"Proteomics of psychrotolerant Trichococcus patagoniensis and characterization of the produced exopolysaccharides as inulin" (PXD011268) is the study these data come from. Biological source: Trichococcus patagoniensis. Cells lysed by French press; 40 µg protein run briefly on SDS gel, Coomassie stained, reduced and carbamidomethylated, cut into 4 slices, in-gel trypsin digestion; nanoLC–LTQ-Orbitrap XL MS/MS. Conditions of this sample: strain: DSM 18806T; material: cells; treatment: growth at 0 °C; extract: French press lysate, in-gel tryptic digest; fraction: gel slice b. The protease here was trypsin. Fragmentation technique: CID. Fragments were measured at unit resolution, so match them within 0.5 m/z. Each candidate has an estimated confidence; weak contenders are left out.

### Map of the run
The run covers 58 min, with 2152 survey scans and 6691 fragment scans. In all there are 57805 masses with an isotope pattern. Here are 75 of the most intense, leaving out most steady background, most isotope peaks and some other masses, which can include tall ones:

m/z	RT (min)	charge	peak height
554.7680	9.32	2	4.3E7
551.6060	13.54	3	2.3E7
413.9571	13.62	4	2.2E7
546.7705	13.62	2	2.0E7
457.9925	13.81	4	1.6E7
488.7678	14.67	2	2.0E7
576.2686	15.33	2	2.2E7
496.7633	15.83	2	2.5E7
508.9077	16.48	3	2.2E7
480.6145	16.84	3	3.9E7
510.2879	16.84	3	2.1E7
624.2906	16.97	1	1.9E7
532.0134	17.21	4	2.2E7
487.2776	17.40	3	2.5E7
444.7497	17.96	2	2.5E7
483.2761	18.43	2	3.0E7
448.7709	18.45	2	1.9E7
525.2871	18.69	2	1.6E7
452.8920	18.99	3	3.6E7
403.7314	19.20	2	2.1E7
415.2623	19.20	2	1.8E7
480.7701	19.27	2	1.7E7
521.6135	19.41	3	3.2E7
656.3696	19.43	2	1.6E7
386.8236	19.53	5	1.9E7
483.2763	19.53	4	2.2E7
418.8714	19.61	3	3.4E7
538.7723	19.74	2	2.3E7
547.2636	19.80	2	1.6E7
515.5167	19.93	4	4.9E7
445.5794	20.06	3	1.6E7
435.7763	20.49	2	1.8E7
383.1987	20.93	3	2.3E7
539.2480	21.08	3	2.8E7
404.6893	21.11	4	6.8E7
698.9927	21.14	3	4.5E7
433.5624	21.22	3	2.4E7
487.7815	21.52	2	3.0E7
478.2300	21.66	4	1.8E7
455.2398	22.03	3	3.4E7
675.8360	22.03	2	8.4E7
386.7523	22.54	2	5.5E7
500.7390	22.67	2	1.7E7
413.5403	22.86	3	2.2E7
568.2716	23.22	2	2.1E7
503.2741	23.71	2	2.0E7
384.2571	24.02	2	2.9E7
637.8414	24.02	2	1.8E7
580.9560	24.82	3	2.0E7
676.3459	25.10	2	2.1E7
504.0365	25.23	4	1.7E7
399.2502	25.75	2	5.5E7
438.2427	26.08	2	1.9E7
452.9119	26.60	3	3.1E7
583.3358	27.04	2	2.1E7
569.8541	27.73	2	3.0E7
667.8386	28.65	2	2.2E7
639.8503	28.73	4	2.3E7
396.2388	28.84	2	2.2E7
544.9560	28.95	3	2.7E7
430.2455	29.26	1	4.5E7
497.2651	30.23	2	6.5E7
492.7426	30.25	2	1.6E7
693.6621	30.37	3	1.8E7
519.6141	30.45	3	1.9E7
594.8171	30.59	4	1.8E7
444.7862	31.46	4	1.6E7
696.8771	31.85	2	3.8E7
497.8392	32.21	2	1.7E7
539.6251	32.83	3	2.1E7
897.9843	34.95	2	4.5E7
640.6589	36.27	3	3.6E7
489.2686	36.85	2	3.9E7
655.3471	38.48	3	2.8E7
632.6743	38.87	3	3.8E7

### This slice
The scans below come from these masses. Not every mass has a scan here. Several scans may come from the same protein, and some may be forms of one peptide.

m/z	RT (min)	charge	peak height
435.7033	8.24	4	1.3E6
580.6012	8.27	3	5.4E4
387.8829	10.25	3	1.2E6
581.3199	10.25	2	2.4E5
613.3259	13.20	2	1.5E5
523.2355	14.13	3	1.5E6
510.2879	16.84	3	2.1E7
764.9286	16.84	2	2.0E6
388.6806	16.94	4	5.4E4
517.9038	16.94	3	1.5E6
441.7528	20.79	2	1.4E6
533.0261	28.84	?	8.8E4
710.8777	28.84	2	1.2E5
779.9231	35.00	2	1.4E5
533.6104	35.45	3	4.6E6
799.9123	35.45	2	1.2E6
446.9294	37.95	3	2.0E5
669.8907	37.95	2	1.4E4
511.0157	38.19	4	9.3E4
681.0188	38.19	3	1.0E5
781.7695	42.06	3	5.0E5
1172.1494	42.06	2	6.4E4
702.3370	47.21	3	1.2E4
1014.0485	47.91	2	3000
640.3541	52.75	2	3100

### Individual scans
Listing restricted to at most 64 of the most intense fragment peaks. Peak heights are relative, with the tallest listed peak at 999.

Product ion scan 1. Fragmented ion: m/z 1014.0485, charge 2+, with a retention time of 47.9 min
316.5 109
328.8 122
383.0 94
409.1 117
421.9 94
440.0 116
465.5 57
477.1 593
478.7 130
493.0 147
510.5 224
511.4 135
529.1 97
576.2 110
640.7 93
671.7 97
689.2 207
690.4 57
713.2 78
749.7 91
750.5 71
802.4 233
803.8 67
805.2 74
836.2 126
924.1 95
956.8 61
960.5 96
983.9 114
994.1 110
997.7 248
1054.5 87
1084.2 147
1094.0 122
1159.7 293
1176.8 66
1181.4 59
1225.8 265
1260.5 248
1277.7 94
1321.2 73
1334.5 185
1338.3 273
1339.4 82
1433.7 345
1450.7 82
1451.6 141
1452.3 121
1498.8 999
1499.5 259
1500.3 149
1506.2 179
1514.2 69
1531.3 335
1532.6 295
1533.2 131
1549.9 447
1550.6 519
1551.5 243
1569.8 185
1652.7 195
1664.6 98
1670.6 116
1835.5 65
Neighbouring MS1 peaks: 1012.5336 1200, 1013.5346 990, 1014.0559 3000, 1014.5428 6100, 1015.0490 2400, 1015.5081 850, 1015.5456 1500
Putative peptide: DAGLTAPEIDEIILVGGSTR (99%)
Source protein: Chaperone protein DnaK (dnaK, A0A2T5ILN3)
Peak labels:
y14: 1498.8
y5: 477.1
b15: 1550.6
b14-18: 1433.7
y11: 1159.7
b15+i: 1551.5
y8: 802.4
y7: 689.2
y16-18: 1652.7
y15: 1569.8
b14: 1451.6
y16(2+): 836.2
y16: 1670.6
b5-18: 440.0
y6: 576.2
b17: 1664.6
b6: 529.1
y19(2+): 956.8
y7+i: 690.4

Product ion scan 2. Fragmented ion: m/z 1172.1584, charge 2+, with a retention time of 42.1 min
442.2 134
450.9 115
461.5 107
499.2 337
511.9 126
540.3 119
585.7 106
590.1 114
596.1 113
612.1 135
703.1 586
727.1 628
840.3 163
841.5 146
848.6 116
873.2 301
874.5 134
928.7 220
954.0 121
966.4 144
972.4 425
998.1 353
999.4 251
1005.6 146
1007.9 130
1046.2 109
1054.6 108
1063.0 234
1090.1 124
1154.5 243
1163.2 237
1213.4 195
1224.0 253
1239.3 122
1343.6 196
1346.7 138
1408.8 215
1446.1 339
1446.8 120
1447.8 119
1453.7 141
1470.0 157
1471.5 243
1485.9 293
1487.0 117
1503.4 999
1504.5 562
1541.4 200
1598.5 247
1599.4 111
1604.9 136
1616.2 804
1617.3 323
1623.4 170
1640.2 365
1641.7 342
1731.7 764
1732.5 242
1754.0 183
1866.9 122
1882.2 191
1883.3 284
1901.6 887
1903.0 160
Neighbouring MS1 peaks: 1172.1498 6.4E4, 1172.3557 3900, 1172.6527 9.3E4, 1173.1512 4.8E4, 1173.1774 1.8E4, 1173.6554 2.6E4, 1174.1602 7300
Putative peptide: SKIIGIDLGTTNSAVAVLEGGEAK (90%)
Source protein: Chaperone protein DnaK (dnaK, A0A2T5ILN3)
Peak labels:
y16: 1503.4
y20: 1901.6
y18: 1731.7
b7: 727.1
y7: 703.1
y16+i: 1504.5
y10: 972.4
b10: 998.1
b5: 499.2
y9: 873.2
p-18(2+): 1163.2
b12: 1213.4
b8: 840.3
b6: 612.1
b4: 442.2
y21(2+): 1007.9
y6: 590.1

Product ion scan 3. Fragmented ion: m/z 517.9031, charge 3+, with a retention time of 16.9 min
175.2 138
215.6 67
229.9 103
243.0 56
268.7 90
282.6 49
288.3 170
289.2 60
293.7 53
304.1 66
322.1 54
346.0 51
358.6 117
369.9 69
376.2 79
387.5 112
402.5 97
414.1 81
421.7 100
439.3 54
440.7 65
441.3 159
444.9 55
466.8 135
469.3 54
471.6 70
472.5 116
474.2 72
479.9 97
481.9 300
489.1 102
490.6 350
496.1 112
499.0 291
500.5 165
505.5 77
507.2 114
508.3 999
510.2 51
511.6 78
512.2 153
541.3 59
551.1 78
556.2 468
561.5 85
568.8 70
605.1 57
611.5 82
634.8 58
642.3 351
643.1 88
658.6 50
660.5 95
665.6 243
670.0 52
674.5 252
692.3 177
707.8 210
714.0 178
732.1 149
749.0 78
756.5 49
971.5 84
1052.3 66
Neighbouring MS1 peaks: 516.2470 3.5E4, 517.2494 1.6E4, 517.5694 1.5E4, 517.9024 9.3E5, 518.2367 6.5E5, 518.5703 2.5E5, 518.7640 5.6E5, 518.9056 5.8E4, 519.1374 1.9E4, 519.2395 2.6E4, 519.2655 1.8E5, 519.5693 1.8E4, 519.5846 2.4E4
Putative peptide: HMGDAGYKVEMEGK (99%)
Source protein: Chaperone protein DnaK (dnaK, A0A2T5ILN3)
Peak labels:
y10(2+): 556.2
y12(2+): 642.3
y13(2+): 707.8
y6: 692.3
b4: 441.3
y13(3+): 472.5
b8-18(2+): 421.7

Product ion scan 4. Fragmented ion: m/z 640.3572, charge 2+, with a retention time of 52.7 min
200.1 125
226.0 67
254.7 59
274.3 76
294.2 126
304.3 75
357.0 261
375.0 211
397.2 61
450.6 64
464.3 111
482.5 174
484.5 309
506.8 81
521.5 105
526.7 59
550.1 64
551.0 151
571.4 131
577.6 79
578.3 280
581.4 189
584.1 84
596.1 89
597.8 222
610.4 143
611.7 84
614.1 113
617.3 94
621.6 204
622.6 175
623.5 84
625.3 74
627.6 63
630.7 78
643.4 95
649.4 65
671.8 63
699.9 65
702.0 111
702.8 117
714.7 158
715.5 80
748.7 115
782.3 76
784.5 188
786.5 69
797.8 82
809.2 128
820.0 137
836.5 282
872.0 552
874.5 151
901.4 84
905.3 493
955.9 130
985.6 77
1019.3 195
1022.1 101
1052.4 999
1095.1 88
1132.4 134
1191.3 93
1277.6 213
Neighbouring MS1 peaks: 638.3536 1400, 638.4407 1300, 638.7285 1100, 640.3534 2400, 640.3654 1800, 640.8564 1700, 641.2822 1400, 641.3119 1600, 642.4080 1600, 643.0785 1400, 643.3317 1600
Putative peptide: NLFLDVIGFNK (90%)
Source protein: Single-stranded-DNA-specific exonuclease RecJ (C8U37_10923, A0A2T5IKB7)
Peak labels:
y9: 1052.4
y8: 905.3
b3-18: 357.0
b3: 375.0
b9: 1019.3
a2: 200.1
b6: 702.0
y9(2+): 526.7

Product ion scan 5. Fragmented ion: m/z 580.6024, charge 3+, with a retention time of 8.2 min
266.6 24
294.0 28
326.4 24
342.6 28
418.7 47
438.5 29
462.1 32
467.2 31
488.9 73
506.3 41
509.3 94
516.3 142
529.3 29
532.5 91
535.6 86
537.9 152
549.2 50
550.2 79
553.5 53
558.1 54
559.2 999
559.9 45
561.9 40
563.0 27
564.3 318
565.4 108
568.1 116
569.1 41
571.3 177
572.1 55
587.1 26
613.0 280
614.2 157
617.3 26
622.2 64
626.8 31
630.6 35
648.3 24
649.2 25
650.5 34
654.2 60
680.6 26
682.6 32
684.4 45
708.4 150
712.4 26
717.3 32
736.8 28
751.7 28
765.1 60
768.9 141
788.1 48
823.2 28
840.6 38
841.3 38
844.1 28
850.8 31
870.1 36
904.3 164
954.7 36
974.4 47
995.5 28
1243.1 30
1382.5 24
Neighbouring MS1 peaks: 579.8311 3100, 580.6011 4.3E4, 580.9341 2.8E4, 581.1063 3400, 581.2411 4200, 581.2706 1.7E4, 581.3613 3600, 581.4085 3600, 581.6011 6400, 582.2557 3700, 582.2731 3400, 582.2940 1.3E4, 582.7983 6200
Putative peptide: RHM[+15.9949]GDAGYKVEM[+15.9949]EGK (99%)
Source protein: Chaperone protein DnaK (dnaK, A0A2T5ILN3)
Peak labels:
y10(2+): 564.3
b5 or y11-18(2+): 613.0
b8: 904.3
y6: 708.4
b13(2+): 768.9
y7(2+): 418.7
b6: 684.4
y4-18: 462.1
b6(2+): 342.6
b2: 294.0

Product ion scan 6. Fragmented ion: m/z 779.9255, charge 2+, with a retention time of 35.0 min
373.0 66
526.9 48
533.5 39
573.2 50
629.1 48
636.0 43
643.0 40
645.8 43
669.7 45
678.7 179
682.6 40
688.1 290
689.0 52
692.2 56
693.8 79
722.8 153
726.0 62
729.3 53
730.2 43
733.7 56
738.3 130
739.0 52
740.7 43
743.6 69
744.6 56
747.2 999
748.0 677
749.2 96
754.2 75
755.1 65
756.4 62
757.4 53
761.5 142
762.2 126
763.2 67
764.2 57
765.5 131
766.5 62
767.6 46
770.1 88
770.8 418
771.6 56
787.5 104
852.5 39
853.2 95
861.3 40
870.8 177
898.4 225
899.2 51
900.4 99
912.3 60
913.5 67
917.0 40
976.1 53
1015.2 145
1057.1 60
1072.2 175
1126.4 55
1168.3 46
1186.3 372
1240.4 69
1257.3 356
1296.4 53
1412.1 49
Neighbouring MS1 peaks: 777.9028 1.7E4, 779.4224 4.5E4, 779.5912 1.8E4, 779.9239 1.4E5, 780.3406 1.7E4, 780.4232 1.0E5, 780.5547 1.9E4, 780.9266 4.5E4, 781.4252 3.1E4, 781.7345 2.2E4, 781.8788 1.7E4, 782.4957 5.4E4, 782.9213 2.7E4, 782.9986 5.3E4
Putative peptide: TTVANGDLVDAELLK (99%)
Source protein: PTS system IIA component (Glc family) /PTS system IIB component (Glc family) /PTS system IIC component (Glc family) (C8U37_11112, A0A2T5IJD2)
Peak labels:
p-18(2+): 770.8
y11 or b12: 1186.3
y12: 1257.3
y6: 688.1
y13(2+): 678.7
y10: 1072.2
y9: 1015.2
y7: 787.5
y8: 900.4
b9-18: 853.2
y7-17: 770.1
b8-18: 754.2
y12-17: 1240.4
b11: 1057.1
y14(2+): 729.3
y6+i: 689.0
y5: 573.2
y12(2+): 629.1
b6-17: 526.9

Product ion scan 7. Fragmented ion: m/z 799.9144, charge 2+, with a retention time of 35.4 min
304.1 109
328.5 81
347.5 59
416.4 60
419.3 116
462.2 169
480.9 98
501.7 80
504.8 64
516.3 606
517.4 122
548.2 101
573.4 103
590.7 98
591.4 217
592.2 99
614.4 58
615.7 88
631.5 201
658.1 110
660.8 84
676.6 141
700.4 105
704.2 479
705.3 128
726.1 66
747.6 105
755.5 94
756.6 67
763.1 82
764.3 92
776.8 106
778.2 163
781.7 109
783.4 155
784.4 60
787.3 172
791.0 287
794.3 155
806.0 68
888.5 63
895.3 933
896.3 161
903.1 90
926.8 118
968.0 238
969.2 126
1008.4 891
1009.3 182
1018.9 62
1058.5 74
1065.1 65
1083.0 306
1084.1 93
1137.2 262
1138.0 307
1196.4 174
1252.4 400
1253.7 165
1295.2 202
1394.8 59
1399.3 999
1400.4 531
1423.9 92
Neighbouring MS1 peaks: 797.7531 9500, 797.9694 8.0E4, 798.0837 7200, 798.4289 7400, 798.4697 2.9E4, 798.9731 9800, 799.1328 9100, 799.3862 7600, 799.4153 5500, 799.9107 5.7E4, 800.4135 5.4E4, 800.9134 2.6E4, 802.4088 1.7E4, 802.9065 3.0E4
Putative peptide: AKFDEITYDLVER (99%)
Source protein: Chaperone protein DnaK (dnaK, A0A2T5ILN3)
Peak labels:
y11: 1399.3
y7: 895.3
y8: 1008.4
y4: 516.3
y11+i: 1400.4
b6: 704.2
y10: 1252.4
p-18(2+): 791.0
y8+i: 1009.3
b10: 1196.4
b7-18: 787.3
b4: 462.2
y7+i: 896.3
y6: 794.3
b6+i: 705.3
y4+i: 517.4
y2: 304.1
y11(2+): 700.4
y12(2+): 764.3
y8(2+): 504.8

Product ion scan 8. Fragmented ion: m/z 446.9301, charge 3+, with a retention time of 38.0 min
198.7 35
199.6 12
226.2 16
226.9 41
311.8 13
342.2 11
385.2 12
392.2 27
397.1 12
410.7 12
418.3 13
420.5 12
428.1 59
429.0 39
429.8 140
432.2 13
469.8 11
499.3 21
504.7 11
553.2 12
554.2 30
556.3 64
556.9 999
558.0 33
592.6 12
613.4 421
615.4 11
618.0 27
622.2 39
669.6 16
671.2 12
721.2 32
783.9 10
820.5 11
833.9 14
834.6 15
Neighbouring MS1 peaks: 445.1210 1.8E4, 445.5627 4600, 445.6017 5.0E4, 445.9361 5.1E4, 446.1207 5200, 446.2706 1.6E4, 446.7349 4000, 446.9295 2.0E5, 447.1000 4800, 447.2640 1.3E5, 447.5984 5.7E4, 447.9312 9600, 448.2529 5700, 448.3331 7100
Putative peptide: IIDYLVAEFKK (99%)
Source protein: Chaperone protein DnaK (dnaK, A0A2T5ILN3)
Peak labels:
y9(2+): 556.9
y10(2+): 613.4
b2: 226.9
y5: 622.2
y6: 721.2
b5: 618.0
y8(2+): 499.3

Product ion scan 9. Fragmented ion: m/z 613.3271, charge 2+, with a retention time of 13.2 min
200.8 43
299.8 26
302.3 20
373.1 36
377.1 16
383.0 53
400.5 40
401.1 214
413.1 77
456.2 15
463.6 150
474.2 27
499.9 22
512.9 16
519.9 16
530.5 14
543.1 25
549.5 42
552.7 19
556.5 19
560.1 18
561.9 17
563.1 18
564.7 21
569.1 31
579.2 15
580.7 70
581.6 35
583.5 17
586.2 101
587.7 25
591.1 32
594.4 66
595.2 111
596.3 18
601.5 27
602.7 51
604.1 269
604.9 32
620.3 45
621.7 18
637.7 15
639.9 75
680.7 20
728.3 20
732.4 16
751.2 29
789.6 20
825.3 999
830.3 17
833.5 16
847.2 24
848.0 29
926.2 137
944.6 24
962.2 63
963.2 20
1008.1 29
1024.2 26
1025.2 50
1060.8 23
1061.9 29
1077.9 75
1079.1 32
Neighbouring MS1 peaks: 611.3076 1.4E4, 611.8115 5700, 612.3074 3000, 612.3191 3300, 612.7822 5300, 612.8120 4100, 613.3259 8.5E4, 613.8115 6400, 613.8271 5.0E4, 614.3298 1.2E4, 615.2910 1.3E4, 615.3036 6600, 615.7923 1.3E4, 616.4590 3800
Putative peptide: AEVTPAAPAAEAK (99%)
Source protein: PTS system IIA component (Glc family) /PTS system IIB component (Glc family) /PTS system IIC component (Glc family) (C8U37_11112, A0A2T5IJD2)
Peak labels:
y9: 825.3
p-18(2+): 604.1
b4: 401.1
y10(2+): 463.6
y10: 926.2
y6: 586.2
y9(2+): 413.1
b4-18: 383.0
y11: 1025.2
a4: 373.1
b3: 299.8
y8: 728.3

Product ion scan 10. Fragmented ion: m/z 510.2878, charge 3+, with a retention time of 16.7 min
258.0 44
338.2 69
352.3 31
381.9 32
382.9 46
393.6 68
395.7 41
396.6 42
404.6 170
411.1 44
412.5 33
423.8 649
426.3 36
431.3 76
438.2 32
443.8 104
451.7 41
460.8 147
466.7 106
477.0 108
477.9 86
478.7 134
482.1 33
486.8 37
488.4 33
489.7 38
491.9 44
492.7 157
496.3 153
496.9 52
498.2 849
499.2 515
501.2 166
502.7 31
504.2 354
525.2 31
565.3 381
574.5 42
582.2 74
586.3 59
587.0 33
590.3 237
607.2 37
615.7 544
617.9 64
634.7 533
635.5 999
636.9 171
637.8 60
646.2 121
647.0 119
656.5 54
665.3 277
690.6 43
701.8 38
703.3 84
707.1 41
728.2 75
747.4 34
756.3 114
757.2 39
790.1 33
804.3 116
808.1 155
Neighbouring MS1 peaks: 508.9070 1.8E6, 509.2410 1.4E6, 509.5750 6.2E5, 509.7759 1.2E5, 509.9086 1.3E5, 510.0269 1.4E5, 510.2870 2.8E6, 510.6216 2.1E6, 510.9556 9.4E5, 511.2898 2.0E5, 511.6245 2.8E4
Putative peptide: QAVTNPNTISSIKR (90%)
Source protein: Chaperone protein DnaK (dnaK, A0A2T5ILN3)
Peak labels:
y11(2+): 615.7
y10(2+): 565.3
p-18(3+): 504.2
y12(2+): 665.3
y5: 590.3
b5-18: 496.3
y6: 703.3

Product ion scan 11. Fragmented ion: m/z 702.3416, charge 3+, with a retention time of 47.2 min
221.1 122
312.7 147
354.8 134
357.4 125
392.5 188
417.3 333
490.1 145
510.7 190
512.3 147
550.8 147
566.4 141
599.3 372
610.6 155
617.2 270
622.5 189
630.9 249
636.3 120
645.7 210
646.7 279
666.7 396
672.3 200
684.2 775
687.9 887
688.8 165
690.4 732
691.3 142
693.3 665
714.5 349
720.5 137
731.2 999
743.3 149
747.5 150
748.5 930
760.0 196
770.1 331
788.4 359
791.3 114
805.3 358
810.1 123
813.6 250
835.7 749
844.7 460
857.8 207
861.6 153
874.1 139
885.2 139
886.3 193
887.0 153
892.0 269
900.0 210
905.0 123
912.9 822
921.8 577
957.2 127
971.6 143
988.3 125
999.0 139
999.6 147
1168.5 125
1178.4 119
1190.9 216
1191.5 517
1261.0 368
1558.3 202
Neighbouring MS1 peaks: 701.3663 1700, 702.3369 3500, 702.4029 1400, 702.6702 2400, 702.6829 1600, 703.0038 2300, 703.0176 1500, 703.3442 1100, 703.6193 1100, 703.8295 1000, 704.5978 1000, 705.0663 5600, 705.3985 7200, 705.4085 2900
Putative peptide: YVSSETFANDFINSIQNR (99%)
Source protein: Chromosomal replication initiator protein DnaA (dnaA, A0A2T5IIL0)
Peak labels:
y6: 731.2
b12(2+): 687.9
y16(2+): 921.8
y7 or b15(2+): 844.7
b14(2+): 788.4
y3: 417.3
y13(2+): 770.1
y11(2+): 646.7
y5: 617.2
b16-18(2+): 900.0
b11-18(2+): 622.5
y4-18: 512.3
b9: 999.6
y17(2+): 971.6
b5: 566.4
b8: 885.2
b17-18(2+): 957.2

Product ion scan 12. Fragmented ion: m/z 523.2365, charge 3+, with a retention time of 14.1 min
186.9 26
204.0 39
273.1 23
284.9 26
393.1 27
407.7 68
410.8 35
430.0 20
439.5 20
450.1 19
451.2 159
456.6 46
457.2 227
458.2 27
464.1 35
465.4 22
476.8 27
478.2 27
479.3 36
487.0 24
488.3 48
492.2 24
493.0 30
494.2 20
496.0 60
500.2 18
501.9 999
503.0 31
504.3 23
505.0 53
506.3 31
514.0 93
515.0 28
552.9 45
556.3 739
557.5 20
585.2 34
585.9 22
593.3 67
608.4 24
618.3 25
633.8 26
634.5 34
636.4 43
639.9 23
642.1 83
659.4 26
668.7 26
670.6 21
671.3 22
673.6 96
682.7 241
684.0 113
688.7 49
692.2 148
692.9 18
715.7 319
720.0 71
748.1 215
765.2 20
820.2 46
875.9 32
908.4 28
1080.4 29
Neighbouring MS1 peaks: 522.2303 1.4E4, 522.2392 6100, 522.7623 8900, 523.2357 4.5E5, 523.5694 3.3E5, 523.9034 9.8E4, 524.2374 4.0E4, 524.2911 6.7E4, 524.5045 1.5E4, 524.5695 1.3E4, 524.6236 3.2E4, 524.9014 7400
Relative to scan 3, this peptide measures about 16.00 Da heavier. Shared peaks include scan 3's y6, y10(2+) and y12(2+). Shifted by that mass, divided by the ion's charge: scan 3's b4 to 457.2, y13(2+) to 715.7.
Putative peptide: HM[+15.9949]GDAGYKVEMEGK (99%)
Source protein: Chaperone protein DnaK (dnaK, A0A2T5ILN3)
Peak labels:
y10(2+): 556.3
y13(2+): 715.7
b12(2+): 682.7
b4: 457.2
b7: 748.1
y6: 692.2
b12-18(2+): 673.6
y12(2+): 642.1
y5: 593.3
b9(2+): 488.3
b10(2+): 552.9
y2: 204.0
y7(2+): 410.8
y4: 464.1
b6: 585.2
b4+i: 458.2
b2: 284.9
b11(2+): 618.3
y8(2+): 492.2

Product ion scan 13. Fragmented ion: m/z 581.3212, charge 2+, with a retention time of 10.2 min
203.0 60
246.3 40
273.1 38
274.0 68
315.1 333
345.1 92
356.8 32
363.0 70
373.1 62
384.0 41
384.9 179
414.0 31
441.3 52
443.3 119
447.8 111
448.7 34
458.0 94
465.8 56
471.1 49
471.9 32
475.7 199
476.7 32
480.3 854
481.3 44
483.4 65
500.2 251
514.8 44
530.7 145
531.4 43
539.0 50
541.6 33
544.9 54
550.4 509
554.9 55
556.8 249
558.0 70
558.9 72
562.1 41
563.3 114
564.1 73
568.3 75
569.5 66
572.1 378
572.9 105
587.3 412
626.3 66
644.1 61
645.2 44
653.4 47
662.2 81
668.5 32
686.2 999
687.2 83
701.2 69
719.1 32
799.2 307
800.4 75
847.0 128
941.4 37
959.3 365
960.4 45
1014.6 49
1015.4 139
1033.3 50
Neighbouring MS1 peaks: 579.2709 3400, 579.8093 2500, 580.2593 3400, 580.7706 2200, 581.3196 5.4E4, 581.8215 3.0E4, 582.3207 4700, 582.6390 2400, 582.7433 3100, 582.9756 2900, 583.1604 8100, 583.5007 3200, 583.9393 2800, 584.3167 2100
Putative peptide: TTC[+57.0215]IVSGKPAK (99%)
Source protein: Proline--tRNA ligase (proS, A0A2T5I971)
Peak labels:
y7: 686.2
y9(2+): 480.3
y6: 587.3
p-18(2+): 572.1
y9: 959.3
y3: 315.1
y8: 799.2
y5: 500.2
y10(2+): 530.7
b10: 1015.4
y4: 443.3
b4-18: 458.0
b3-18: 345.1
y7+i: 687.2
b6: 662.2
b3: 363.0
b7-18: 701.2
b6-18: 644.1
b2: 203.0
y9+i: 960.4
y9-18: 941.4
b7: 719.1

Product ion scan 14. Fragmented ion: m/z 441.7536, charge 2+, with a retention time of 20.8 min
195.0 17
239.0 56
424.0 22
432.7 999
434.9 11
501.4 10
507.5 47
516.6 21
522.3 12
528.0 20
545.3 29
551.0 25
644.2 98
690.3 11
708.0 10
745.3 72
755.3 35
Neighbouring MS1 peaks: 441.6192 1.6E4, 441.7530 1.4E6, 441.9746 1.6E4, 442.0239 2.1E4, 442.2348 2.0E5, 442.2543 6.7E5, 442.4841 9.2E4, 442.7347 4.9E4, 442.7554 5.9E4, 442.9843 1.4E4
Putative peptide: HTVWLAR (99%)
Source protein: Proline--tRNA ligase (proS, A0A2T5I971)
Peak labels:
p-18(2+): 432.7
y5: 644.2
y6: 745.3
b2: 239.0
y4: 545.3
b6-18: 690.3

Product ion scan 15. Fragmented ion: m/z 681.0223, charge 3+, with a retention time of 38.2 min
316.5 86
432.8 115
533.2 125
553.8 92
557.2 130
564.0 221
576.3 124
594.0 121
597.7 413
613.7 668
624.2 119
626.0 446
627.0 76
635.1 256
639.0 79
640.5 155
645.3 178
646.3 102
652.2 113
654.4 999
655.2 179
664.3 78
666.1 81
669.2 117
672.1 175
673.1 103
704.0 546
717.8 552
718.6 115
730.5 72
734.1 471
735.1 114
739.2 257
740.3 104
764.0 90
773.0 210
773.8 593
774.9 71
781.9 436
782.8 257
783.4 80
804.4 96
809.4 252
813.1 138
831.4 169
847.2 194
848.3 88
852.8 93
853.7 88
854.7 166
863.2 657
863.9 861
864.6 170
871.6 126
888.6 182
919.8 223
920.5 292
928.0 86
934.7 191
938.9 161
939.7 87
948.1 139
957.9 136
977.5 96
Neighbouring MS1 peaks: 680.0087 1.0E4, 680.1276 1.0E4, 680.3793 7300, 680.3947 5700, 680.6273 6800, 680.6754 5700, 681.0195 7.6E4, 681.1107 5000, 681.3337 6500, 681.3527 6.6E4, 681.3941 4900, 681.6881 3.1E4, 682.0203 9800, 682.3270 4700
Putative peptide: SDLYQAIHHELVASASATK (99%)
Source protein: 6-phospho-beta-glucosidase (C8U37_12111, A0A2T5ICM5)
Peak labels:
b11(2+): 654.4
y16(2+): 863.9
y17(3+): 613.7
b14-18(2+): 773.8
y14(2+): 717.8
b12(2+): 704.0
y8: 734.1
y12(2+): 626.0
y15(2+): 781.9
b10(2+): 597.7
b13(2+): 739.2
y7: 635.1
y17(2+): 919.8
y6: 564.0
y9: 847.2
y11(2+): 557.2
b9(2+): 533.2
y8+i: 735.1
y18(2+): 977.5
y9+i: 848.3

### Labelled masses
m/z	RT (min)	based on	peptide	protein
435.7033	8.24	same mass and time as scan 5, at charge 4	RHM[+15.9949]GDAGYKVEM[+15.9949]EGK	dnaK
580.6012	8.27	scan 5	RHM[+15.9949]GDAGYKVEM[+15.9949]EGK	dnaK
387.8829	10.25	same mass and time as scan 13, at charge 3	TTC[+57.0215]IVSGKPAK	proS
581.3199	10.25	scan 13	TTC[+57.0215]IVSGKPAK	proS
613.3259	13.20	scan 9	AEVTPAAPAAEAK	PTS system IIA component (Glc family) /PTS system IIB component (Glc family) /PTS system IIC component (Glc family) (A0A2T5IJD2)
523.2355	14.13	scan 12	HM[+15.9949]GDAGYKVEMEGK	dnaK
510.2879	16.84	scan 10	QAVTNPNTISSIKR	dnaK
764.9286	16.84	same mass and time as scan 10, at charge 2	QAVTNPNTISSIKR	dnaK
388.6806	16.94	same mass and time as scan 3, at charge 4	HMGDAGYKVEMEGK	dnaK
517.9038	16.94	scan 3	HMGDAGYKVEMEGK	dnaK
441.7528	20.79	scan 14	HTVWLAR	proS
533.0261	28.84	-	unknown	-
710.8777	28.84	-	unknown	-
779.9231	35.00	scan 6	TTVANGDLVDAELLK	PTS system IIA component (Glc family) /PTS system IIB component (Glc family) /PTS system IIC component (Glc family) (A0A2T5IJD2)
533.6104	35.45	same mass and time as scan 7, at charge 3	AKFDEITYDLVER	dnaK
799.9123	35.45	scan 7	AKFDEITYDLVER	dnaK
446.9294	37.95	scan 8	IIDYLVAEFKK	dnaK
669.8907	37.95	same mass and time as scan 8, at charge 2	IIDYLVAEFKK	dnaK
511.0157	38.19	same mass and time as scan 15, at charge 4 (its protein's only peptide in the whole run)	SDLYQAIHHELVASASATK	6-phospho-beta-glucosidase (A0A2T5ICM5) (rests on one peptide)
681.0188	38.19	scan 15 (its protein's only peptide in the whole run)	SDLYQAIHHELVASASATK	6-phospho-beta-glucosidase (A0A2T5ICM5) (rests on one peptide)
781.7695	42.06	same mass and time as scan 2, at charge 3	SKIIGIDLGTTNSAVAVLEGGEAK	dnaK
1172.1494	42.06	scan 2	SKIIGIDLGTTNSAVAVLEGGEAK	dnaK
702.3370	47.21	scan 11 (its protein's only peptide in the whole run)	YVSSETFANDFINSIQNR	dnaA (rests on one peptide)
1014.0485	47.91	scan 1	DAGLTAPEIDEIILVGGSTR	dnaK
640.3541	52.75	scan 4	NLFLDVIGFNK	Single-stranded-DNA-specific exonuclease RecJ (A0A2T5IKB7)

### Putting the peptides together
- Scans 1, 2, 3, 5, 7, 8, 10 and 12: 7 peptides of Chaperone protein DnaK (dnaK, A0A2T5ILN3). These scans cover residues 2-25, 56-83, 207-217, 274-286 and 297-316 of its 606 residues.
- Scans 6 and 9: 2 peptides of PTS system IIA component (Glc family) /PTS system IIB component (Glc family) /PTS system IIC component (Glc family) (C8U37_11112, A0A2T5IJD2). These scans cover residues 486-500 and 560-572 of its 724 residues.
- Scans 13 and 14: 2 peptides of Proline--tRNA ligase (proS, A0A2T5I971). These scans cover residues 460-477 of its 479 residues.